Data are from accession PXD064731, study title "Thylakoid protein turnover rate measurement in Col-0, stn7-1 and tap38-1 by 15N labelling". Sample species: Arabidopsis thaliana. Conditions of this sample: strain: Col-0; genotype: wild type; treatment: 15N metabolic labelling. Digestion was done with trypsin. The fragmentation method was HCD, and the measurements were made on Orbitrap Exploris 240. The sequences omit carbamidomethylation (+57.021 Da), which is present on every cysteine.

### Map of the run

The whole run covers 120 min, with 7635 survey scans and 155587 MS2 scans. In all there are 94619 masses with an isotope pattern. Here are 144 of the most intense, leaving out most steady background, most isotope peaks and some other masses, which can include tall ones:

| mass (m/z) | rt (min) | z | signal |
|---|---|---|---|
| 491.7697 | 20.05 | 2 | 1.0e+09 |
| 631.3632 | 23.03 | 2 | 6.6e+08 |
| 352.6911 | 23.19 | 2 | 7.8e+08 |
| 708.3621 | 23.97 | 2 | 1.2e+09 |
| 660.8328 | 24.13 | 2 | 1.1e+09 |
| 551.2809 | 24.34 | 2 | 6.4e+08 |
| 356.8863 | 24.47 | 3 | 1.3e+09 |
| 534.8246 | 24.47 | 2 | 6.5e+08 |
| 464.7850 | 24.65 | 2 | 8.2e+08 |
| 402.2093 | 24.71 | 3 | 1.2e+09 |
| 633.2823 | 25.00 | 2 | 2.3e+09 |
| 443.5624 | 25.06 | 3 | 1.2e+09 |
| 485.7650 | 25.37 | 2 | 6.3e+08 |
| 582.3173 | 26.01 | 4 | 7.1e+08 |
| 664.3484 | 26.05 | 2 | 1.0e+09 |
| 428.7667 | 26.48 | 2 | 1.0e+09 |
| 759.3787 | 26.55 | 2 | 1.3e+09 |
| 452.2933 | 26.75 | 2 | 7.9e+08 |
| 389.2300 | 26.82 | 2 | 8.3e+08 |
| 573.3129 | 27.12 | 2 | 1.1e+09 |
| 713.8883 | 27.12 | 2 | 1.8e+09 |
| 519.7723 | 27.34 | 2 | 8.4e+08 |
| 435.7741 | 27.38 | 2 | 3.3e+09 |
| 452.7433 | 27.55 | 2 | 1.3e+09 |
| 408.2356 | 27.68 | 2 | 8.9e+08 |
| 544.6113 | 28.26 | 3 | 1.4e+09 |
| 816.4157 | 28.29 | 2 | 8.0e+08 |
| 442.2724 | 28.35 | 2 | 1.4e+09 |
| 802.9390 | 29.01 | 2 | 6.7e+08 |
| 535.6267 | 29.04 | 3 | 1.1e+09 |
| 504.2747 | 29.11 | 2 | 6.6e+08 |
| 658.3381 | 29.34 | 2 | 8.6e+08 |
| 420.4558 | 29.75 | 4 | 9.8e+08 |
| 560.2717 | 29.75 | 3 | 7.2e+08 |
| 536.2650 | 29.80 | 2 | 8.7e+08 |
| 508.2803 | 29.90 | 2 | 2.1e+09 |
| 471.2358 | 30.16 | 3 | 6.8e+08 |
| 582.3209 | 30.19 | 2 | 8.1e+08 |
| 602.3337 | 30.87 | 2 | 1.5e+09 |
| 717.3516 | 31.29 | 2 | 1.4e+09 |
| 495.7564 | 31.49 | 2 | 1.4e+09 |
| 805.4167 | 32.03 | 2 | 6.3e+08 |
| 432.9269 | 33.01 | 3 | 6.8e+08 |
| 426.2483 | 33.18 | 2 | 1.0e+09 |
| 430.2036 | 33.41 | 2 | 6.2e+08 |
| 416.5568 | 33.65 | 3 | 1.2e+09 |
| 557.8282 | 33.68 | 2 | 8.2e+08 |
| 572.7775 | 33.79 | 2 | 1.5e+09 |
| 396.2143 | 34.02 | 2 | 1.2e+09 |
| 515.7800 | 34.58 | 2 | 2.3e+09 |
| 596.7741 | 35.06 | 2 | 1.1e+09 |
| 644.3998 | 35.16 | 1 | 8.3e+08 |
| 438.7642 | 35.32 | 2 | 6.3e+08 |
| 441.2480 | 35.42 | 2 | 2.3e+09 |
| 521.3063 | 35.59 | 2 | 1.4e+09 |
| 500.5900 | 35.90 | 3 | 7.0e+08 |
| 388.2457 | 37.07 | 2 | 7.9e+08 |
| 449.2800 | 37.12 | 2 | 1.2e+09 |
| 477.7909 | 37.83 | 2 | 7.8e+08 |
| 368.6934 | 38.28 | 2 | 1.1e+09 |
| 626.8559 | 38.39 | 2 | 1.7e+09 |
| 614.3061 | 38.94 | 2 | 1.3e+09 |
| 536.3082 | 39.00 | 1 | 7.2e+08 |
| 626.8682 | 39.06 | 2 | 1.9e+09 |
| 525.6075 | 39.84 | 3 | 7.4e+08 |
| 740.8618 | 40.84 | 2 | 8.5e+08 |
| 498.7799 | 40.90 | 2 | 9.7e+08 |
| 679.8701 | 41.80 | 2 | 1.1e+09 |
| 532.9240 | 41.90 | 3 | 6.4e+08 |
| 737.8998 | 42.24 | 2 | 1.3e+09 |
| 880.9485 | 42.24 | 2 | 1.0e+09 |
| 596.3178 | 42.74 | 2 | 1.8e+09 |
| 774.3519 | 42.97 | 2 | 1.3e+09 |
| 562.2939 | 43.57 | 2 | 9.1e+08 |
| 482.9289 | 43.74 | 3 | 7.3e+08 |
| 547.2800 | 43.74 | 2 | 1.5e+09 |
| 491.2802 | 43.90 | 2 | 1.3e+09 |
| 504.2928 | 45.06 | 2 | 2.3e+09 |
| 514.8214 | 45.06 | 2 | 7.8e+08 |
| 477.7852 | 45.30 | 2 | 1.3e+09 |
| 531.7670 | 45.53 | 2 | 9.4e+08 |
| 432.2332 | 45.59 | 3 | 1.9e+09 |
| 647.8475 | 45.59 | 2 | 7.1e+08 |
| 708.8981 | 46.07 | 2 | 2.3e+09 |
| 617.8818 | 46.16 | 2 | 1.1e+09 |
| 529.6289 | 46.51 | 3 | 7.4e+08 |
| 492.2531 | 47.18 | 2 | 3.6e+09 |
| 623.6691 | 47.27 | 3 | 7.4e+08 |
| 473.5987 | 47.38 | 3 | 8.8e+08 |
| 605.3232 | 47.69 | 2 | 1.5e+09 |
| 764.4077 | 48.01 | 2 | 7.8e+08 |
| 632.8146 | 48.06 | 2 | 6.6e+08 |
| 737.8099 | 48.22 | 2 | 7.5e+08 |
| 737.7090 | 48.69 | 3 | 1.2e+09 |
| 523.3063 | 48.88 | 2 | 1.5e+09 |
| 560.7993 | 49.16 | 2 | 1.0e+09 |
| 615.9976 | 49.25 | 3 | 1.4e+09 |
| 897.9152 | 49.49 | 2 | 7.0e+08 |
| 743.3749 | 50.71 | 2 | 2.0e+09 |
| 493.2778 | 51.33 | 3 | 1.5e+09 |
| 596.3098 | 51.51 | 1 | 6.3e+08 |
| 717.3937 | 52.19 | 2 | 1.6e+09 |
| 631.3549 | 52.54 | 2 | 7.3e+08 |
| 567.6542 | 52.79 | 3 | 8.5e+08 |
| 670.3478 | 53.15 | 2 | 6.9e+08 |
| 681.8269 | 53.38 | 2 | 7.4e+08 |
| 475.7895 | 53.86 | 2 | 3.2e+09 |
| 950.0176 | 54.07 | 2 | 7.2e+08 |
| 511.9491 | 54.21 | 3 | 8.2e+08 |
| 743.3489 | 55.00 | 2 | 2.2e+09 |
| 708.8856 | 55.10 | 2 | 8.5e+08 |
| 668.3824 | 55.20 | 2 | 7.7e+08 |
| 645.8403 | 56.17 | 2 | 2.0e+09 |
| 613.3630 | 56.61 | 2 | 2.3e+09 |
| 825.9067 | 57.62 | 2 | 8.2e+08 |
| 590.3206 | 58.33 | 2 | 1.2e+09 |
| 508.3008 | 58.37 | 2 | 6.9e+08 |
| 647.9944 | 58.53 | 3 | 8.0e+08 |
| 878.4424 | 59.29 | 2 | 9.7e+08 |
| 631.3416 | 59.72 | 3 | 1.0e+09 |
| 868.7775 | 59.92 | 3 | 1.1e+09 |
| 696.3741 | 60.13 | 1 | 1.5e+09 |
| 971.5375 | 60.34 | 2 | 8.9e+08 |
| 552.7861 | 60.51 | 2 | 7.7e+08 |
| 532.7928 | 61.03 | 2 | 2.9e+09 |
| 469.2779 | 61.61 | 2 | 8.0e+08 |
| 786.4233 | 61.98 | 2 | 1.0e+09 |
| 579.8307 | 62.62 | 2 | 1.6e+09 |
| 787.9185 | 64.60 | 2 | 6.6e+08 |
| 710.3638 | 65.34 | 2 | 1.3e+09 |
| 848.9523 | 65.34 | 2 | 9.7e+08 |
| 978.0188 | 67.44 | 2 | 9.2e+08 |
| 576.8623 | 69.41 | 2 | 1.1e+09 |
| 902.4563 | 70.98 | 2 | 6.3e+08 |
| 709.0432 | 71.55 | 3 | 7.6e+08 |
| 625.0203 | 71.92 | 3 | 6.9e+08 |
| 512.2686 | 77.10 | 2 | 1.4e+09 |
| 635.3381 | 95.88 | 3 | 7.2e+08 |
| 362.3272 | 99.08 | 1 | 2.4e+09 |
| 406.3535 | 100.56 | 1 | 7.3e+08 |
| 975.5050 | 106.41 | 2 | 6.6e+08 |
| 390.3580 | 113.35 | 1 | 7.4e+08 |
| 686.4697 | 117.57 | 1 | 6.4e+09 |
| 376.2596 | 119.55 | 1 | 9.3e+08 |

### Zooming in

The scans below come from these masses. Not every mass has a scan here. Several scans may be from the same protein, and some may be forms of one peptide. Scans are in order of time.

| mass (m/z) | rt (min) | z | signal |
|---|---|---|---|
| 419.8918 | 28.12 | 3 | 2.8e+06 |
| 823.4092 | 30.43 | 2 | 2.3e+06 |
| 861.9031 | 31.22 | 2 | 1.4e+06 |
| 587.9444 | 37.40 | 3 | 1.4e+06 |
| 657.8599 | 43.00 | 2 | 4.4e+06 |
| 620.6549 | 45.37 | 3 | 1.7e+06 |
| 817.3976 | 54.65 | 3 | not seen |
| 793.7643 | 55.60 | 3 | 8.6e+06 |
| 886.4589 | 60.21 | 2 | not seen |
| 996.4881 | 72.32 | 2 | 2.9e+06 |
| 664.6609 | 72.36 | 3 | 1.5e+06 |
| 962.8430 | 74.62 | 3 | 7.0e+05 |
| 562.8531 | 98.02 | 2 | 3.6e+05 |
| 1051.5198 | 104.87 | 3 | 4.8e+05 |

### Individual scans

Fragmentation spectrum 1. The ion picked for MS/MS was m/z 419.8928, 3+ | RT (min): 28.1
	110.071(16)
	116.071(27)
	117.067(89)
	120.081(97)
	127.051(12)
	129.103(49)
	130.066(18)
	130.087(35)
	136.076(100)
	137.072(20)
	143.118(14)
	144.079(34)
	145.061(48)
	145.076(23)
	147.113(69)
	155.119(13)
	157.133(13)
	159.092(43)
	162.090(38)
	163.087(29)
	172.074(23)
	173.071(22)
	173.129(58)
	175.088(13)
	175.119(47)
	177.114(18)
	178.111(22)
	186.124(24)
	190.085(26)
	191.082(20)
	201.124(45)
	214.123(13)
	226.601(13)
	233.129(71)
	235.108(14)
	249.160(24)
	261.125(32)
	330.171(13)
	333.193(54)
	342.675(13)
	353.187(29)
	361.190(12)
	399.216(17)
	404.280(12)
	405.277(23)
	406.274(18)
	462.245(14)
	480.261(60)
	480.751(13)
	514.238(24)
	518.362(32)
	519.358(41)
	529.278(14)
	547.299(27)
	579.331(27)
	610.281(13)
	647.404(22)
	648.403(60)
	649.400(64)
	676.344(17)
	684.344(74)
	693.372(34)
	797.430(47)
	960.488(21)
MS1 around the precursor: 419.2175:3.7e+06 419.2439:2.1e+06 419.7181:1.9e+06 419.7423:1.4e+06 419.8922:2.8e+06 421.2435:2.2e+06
Marked peaks: 175.119 = y1, 514.238 = y4, 684.344 = y6, 342.675 = y6 2+, 797.430 = y7, 399.216 = y7 2+, 960.488 = y8, 480.751 = y8 2+, 529.278 = y9 2+, 353.187 = y9 3+, 201.124 = b2, 173.129 = a2, 110.071 = Imm-H, 136.076 = Imm-Y
Likeliest peptide: LSPYLGLSHDR (99%)
Protein: Protein disulfide-isomerase 5-4 (PDIL5-4, Q9T042)

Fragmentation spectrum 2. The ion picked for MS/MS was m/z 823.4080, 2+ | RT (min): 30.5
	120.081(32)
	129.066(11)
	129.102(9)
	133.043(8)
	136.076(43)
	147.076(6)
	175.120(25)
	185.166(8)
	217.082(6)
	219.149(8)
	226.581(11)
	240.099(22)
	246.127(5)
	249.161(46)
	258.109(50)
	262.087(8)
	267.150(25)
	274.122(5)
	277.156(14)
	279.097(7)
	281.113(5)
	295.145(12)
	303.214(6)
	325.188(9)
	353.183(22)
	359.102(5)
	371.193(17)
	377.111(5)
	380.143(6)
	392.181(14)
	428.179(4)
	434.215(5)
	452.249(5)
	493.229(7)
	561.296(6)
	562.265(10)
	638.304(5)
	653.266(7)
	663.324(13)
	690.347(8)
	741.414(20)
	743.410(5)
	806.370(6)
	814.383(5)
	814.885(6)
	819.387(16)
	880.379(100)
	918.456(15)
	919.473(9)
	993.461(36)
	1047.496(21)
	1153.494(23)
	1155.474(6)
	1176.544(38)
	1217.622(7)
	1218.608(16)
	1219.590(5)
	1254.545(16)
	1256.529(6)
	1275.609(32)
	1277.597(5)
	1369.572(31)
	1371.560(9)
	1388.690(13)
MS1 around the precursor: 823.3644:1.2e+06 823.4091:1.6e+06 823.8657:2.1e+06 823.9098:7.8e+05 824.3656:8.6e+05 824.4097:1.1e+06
Marked peaks: 175.120 = y1, 303.214 = y2, 561.296 = y4, 690.347 = y5, 819.387 = y6, 918.456 = y7, 1047.496 = y8, 1176.544 = y9, 1275.609 = y10, 638.304 = y10 2+, 1388.690 = y11, 258.109 = b2, 371.193 = b3, 240.099 = b2-H2O, 353.183 = b3-H2O, 452.249 = b4-H2O, 814.885 = parent-NH3 2+
Likeliest peptide: EQIVEEVEEEEKR (99%)
Protein: Protein disulfide isomerase pTAC5, chloroplastic (PTAC5, A1A6M1)
Probably mixed in: IYDTCIGCTQCVR/2 at m/z 823.36, with 277.156 = b2, 392.181 = b3, 493.229 = b4, 653.266 = b5, 663.324 = y5, 880.379 = y7, 993.461 = y8, 1153.494 = y9, 1254.545 = y10, 1369.572 = y11

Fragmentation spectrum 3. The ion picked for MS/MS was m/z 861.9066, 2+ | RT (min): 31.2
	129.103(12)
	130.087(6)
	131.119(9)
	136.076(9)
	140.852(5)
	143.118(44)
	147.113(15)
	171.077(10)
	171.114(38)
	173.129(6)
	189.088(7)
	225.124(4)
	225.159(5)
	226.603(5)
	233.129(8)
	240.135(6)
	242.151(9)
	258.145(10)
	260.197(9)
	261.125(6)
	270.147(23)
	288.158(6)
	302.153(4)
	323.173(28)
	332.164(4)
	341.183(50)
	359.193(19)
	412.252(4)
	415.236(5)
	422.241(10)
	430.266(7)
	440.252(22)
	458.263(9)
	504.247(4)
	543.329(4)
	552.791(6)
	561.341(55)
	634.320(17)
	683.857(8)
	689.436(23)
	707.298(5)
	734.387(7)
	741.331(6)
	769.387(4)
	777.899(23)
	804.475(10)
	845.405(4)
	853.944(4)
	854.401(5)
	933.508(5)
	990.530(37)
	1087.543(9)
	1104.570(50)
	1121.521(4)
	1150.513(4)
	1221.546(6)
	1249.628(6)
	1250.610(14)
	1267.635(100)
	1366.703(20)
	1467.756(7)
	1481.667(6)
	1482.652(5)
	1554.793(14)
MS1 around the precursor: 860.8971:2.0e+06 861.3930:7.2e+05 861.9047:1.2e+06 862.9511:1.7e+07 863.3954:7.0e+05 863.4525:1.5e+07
Marked peaks: 147.113 = y1, 1150.513 = y11, 1221.546 = y12, 1481.667 = y14, 741.331 = y14 2+, 242.151 = b2, 129.103 = y1-H2O, 130.087 = y1-NH3, 225.124 = b2-NH3, 136.076 = Imm-Y
Likeliest peptide: LQPYAEDGSAVNMEAK (90%)
Protein: Carotene epsilon-monooxygenase, chloroplastic (CYP97C1, Q6TBX7)

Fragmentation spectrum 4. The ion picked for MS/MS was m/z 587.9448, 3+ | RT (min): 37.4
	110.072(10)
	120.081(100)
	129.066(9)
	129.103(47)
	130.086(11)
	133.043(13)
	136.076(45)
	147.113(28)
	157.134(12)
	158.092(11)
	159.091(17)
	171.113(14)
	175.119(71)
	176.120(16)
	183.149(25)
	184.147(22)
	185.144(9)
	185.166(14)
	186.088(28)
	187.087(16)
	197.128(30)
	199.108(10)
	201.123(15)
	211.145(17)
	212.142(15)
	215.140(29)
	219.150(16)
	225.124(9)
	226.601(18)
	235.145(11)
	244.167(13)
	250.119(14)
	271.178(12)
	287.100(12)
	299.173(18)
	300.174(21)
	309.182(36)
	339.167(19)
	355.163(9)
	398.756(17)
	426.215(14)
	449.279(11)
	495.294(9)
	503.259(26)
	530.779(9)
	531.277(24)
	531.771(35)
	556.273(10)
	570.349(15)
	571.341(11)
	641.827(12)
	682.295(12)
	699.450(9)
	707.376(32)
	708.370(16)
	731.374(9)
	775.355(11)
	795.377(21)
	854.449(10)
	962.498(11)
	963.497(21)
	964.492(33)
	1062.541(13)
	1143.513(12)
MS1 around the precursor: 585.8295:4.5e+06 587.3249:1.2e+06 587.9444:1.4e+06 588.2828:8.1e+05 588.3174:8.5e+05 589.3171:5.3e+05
Marked peaks: 147.113 = y1, 495.294 = y4, 707.376 = y6, 854.449 = y7, 1143.513 = y9, 129.103 = y1-H2O, 130.086 = y1-NH3, 225.124 = b2-H2O, 339.167 = b3-H2O, 215.140 = a2, 120.081 = Imm-F, 133.043 = Imm-C(cam), 136.076 = Imm-Y
Likeliest peptide: ELNYVECFPDGYKK (90%)
Protein: Thiol-disulfide oxidoreductase LTO1 (LTO1, Q8L540)

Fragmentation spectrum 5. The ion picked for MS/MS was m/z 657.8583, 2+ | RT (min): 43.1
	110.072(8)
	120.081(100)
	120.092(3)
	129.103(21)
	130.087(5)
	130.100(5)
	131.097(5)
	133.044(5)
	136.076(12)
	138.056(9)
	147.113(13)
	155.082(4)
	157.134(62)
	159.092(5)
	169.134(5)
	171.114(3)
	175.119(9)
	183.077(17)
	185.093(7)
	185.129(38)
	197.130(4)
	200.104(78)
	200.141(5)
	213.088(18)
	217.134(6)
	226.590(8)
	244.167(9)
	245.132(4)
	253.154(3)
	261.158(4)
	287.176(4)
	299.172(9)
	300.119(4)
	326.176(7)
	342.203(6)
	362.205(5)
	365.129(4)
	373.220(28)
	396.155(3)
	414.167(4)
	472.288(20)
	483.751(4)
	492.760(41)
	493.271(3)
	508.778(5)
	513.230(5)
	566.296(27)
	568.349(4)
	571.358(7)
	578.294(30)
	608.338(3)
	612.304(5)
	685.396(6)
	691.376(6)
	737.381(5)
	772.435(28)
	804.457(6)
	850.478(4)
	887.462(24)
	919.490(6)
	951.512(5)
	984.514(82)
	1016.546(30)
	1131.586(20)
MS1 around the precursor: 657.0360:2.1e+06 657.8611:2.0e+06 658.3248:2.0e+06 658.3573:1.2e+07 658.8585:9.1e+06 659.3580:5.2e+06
Marked peaks: 147.113 = y1, 578.294 = y5, 691.376 = y6, 804.457 = y7, 919.490 = y8, 1016.546 = y9, 508.778 = y9 2+, 200.104 = b2, 299.172 = b3, 129.103 = y1-H2O, 130.087 = y1-NH3, 183.077 = b2-NH3, 342.203 = internal DIL, 136.076 = Imm-Y
Likeliest peptide: AQVPDILPGNYK (99%)
Protein: Carotene epsilon-monooxygenase, chloroplastic (CYP97C1, Q6TBX7)
Probably mixed in: AIFPDSNVVPTR/2 at m/z 658.35, with 175.119 = y1, 185.129 = b2, 373.220 = y3, 472.288 = y4, 571.358 = y5, 685.396 = y6, 772.435 = y7, 887.462 = y8, 984.514 = y9, 1131.586 = y10

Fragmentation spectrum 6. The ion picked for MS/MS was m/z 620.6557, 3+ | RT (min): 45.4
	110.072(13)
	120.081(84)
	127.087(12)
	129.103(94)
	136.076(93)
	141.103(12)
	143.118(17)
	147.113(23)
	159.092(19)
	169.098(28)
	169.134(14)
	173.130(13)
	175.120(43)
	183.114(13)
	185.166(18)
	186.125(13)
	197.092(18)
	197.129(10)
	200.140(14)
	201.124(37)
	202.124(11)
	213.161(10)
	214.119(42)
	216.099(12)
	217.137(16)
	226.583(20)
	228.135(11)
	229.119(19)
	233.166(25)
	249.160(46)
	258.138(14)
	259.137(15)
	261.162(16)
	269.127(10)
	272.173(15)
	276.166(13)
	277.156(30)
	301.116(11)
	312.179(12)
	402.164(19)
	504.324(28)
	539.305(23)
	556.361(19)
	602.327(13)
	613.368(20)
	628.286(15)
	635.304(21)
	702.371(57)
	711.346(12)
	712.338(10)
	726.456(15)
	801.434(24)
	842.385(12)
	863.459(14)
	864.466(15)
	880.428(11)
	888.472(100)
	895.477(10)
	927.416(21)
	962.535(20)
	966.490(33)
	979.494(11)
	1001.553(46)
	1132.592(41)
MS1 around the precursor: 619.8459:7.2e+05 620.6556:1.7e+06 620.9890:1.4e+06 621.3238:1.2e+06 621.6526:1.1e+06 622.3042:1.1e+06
Marked peaks: 175.120 = y1, 312.179 = y2, 539.305 = y4, 702.371 = y5, 801.434 = y6, 888.472 = y7, 1001.553 = y8, 1132.592 = y9, 214.119 = b2, 197.092 = b2-NH3, 186.125 = a2, 301.116 = internal GQD, 402.164 = internal TGQD, 110.072 = Imm-H, 136.076 = Imm-Y
Likeliest peptide: VNTGQDIMISVYNIHR (99%)
Protein: Carotene epsilon-monooxygenase, chloroplastic (CYP97C1, Q6TBX7)

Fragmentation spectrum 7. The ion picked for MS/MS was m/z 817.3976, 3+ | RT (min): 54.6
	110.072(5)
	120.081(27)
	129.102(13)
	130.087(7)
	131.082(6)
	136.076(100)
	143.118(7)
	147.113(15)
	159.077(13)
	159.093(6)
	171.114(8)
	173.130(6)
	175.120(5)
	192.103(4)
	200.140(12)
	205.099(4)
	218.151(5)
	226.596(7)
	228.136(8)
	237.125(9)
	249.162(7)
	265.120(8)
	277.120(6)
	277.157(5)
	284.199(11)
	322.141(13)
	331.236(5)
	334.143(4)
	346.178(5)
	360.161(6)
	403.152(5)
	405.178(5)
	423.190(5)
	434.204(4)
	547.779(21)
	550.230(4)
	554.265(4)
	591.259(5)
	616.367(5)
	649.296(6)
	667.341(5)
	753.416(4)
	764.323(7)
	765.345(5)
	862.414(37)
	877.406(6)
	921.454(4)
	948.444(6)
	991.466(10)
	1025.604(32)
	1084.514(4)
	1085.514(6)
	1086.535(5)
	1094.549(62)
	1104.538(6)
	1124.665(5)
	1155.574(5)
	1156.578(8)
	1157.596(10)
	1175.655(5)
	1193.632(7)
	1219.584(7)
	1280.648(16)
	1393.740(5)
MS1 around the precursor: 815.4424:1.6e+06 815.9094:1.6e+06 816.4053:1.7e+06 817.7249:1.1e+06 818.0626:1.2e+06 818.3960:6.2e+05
Marked peaks: 147.113 = y1, 218.151 = y2, 331.236 = y3, 616.367 = y6, 1094.549 = y10, 547.779 = y10 2+, 1193.632 = y11, 1280.648 = y12, 1393.740 = y13, 921.454 = y17 2+, 159.077 = b2, 322.141 = b3, 423.190 = b4, 129.102 = y1-H2O, 130.087 = y1-NH3, 200.140 = y2-H2O, 405.178 = b4-H2O, 131.082 = a2, 143.118 = internal AV-CO, 171.114 = internal AV, 205.099 = internal GF, 237.125 = internal YT-CO, 265.120 = internal YT, 277.120 = internal FE, 334.143 = internal GFE, 550.230 = internal PDEHA, 649.296 = internal PDEHAV, 110.072 = Imm-H, 120.081 = Imm-F, 136.076 = Imm-Y
Likeliest peptide: TGYTGEDGFEISVPDEHAVDLAK (90%)
Protein: Aminomethyltransferase, mitochondrial (GDCST, O65396)

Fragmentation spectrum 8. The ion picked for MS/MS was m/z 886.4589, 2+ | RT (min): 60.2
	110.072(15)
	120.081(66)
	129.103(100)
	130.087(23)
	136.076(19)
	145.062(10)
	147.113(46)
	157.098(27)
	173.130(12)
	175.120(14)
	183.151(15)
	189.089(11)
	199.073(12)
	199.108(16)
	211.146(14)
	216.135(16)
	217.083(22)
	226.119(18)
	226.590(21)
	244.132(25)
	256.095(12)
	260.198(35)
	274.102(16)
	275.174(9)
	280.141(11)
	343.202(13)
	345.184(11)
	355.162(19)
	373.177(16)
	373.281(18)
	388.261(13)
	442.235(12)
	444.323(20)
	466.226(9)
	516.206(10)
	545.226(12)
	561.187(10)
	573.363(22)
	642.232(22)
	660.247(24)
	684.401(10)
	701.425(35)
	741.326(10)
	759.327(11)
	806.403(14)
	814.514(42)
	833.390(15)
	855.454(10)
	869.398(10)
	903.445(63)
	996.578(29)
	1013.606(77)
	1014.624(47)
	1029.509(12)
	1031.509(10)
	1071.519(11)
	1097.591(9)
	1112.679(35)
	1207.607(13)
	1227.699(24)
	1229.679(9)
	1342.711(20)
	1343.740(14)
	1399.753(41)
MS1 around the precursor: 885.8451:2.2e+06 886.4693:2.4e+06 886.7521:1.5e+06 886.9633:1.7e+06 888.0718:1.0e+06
Marked peaks: 147.113 = y1, 260.198 = y2, 373.281 = y3, 444.323 = y4, 573.363 = y5, 701.425 = y6, 814.514 = y7, 1013.606 = y9, 1112.679 = y10, 1227.699 = y11, 1342.711 = y12, 1399.753 = y13, 157.098 = b2, 244.132 = b3, 373.177 = b4, 545.226 = b6, 660.247 = b7, 759.327 = b8, 1071.519 = b11, 130.087 = y1-NH3, 684.401 = y6-NH3, 996.578 = y9-NH3, 226.119 = b3-H2O, 355.162 = b4-H2O, 642.232 = b7-H2O, 129.103 = a2, 216.135 = a3, 145.062 = internal GS, 189.089 = internal SE-CO, 199.073 = internal SE-H2O, 217.083 = internal SE, 442.235 = internal ALQE
Likeliest peptide: VGSEGDDVQALQEALLK (99%)
Protein: Protein disulfide isomerase pTAC5, chloroplastic (PTAC5, A1A6M1)

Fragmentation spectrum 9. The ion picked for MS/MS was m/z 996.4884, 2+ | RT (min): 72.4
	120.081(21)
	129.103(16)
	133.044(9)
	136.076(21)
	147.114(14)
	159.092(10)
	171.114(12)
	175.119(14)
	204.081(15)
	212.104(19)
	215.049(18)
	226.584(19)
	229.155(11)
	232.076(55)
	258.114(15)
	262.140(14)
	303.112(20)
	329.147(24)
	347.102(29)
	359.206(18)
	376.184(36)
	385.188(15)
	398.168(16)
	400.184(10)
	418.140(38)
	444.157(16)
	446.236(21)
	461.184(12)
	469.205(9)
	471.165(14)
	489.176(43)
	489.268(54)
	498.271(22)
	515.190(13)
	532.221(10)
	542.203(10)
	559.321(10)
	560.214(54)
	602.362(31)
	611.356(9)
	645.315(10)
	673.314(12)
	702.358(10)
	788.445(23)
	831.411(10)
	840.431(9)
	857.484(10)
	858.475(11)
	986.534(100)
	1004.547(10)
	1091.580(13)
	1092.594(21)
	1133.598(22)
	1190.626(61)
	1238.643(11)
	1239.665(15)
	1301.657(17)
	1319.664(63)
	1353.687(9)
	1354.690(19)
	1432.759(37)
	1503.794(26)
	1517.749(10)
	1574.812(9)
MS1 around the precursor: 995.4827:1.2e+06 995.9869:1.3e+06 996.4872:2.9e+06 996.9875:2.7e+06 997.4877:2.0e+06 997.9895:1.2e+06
Marked peaks: 147.114 = y1, 262.140 = y2, 376.184 = y3, 489.268 = y4, 602.362 = y5, 788.445 = y6, 986.534 = y8, 1133.598 = y9, 1190.626 = y10, 1319.664 = y11, 1432.759 = y12, 1503.794 = y13, 1574.812 = y14, 232.076 = b2, 303.112 = b3, 418.140 = b4, 489.176 = b5, 560.214 = b6, 129.103 = y1-H2O, 1301.657 = y11-H2O, 471.165 = b5-H2O, 542.203 = b6-H2O, 204.081 = a2, 461.184 = a5, 532.221 = a6, 329.147 = internal ADAA, 347.102 = internal CAD, 385.188 = internal PTW, 498.271 = internal PTWI, 611.356 = internal PTWII, 120.081 = Imm-F, 133.044 = Imm-C(cam), 159.092 = Imm-W
Likeliest peptide: ACADAAIEGFPTWIINDK (99%)
Protein: Thiol-disulfide oxidoreductase LTO1 (LTO1, Q8L540)
Probably mixed in: LGTDSYNFSFAQVLSPSR/2 at m/z 994.98, with 171.114 = b2, 175.119 = y1, 359.206 = y3, 446.236 = y4, 559.321 = y5, 857.484 = y8

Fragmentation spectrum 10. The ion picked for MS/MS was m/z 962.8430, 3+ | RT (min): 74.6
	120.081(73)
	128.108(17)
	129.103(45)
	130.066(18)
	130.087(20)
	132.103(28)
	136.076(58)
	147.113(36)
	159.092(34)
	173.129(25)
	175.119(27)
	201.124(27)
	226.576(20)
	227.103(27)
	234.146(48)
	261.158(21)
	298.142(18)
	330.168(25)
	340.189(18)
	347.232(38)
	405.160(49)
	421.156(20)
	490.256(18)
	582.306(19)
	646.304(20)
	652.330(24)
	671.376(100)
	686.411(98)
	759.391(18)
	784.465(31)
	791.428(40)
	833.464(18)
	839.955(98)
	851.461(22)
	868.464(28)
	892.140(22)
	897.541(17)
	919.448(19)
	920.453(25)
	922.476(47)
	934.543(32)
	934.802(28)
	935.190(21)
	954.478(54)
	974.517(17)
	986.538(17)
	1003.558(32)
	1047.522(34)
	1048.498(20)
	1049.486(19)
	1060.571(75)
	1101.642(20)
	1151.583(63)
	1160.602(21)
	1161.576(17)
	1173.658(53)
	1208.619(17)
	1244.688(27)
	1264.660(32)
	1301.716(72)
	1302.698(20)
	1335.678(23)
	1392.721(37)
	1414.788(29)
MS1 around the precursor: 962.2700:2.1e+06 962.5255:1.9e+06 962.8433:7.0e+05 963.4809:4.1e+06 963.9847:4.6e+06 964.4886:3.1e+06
Marked peaks: 147.113 = y1, 1047.522 = y9, 1160.602 = y10, 791.428 = y14 2+, 839.955 = y15 2+, 201.124 = b2, 330.168 = b3, 1208.619 = b11, 129.103 = y1-H2O, 130.087 = y1-NH3, 173.129 = a2
Likeliest peptide: SLEVQPQSEPLPPPVQLGEITEEELK (90%)
Protein: Membrane steroid-binding protein 2 (MSBP2, Q9M2Z4)

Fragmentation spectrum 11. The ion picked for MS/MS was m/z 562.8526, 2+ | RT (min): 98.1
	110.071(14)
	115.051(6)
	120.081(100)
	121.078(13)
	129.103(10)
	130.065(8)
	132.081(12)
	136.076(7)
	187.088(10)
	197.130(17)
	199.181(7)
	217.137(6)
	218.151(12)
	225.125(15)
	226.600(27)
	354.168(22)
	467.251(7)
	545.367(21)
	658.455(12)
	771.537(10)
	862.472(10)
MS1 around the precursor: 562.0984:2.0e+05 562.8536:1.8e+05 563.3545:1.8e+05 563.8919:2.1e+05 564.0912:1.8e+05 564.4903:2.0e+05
Marked peaks: 218.151 = y2, 545.367 = y5, 658.455 = y6, 771.537 = y7, 225.125 = b2, 354.168 = b3, 467.251 = b4, 129.103 = y1-H2O, 197.130 = a2
Likeliest peptide: [Gln->pyro-Glu]-QLELILTIAK (99%)
Protein: Transmembrane protein (At5g65250, A0A654GEA5)

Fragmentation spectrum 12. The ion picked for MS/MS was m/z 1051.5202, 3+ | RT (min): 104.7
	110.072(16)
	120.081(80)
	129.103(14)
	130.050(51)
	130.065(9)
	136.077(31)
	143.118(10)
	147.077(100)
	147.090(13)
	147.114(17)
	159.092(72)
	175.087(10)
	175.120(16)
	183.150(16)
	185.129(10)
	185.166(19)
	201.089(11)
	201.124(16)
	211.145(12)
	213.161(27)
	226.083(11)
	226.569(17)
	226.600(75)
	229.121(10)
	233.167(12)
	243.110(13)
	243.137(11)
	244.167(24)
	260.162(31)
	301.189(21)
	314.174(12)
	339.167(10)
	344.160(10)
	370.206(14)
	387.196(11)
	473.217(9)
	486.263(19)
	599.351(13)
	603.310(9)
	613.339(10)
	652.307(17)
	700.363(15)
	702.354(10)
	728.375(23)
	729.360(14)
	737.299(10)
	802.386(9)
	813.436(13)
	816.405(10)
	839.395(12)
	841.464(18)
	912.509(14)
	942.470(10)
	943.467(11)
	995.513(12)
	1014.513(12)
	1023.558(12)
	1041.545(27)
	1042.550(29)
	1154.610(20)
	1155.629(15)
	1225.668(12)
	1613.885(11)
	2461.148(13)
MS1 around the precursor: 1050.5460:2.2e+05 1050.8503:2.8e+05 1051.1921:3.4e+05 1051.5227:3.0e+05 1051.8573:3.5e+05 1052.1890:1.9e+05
Marked peaks: 147.077 = y1, 260.162 = y2, 603.310 = y5, 213.161 = b2, 486.263 = b5, 599.351 = b6, 728.375 = b7, 841.464 = b8, 912.509 = b9, 1041.545 = b10, 1154.610 = b11, 1225.668 = b12, 130.050 = y1-NH3, 243.137 = y2-NH3, 370.206 = y3-H2O, 185.166 = a2, 314.174 = internal ELA, 120.081 = Imm-F, 1042.550 = b10 isotope
Likeliest peptide: VLSGEIELAELAEMTGFSLDQANETNQLQ picked at isotope +2 (80%); or VLSGEIELAELAEMTGFSLDQAN[Deamidated]ETNQLQ picked at isotope +1 (5%); or something unlisted (15%)
Deamidation and a 13C precursor both add about 1 Da.
Protein: Thiol-disulfide oxidoreductase LTO1 (LTO1, Q8L540)

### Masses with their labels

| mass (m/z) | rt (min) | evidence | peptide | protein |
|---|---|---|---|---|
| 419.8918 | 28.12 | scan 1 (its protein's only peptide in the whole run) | LSPYLGLSHDR | PDIL5-4 (rests on one peptide) |
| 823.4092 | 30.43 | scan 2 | EQIVEEVEEEEKR | PTAC5 |
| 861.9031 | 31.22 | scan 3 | LQPYAEDGSAVNMEAK | CYP97C1 |
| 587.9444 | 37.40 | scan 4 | ELNYVECFPDGYKK | LTO1 |
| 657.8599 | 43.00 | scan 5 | AQVPDILPGNYK | CYP97C1 |
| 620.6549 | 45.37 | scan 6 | VNTGQDIMISVYNIHR | CYP97C1 |
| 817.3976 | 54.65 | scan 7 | TGYTGEDGFEISVPDEHAVDLAK | GDCST |
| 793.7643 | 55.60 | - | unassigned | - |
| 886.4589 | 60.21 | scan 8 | VGSEGDDVQALQEALLK | PTAC5 |
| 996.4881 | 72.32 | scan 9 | ACADAAIEGFPTWIINDK | LTO1 |
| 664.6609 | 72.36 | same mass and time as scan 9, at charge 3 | ACADAAIEGFPTWIINDK | LTO1 |
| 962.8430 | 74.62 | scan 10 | SLEVQPQSEPLPPPVQLGEITEEELK | MSBP2 |
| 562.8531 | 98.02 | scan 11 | [Gln->pyro-Glu]-QLELILTIAK | Transmembrane protein (A0A654GEA5) |
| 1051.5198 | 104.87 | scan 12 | VLSGEIELAELAEMTGFSLDQANETNQLQ picked at isotope +2 (uncertain) | LTO1 |

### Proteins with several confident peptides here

- Scans 2 and 8: 2 peptides of Protein disulfide isomerase pTAC5, chloroplastic (PTAC5, A1A6M1). These scans cover residues 144-156 and 180-196 of its 387 residues.
- Scans 3, 5 and 6: 3 peptides of Carotene epsilon-monooxygenase, chloroplastic (CYP97C1, Q6TBX7). These scans cover residues 200-215 and 418-445 of its 539 residues.
- Scans 4, 9 and 12: 3 peptides of Thiol-disulfide oxidoreductase LTO1 (LTO1, Q8L540). These scans cover residues 310-323 and 330-376 of its 376 residues.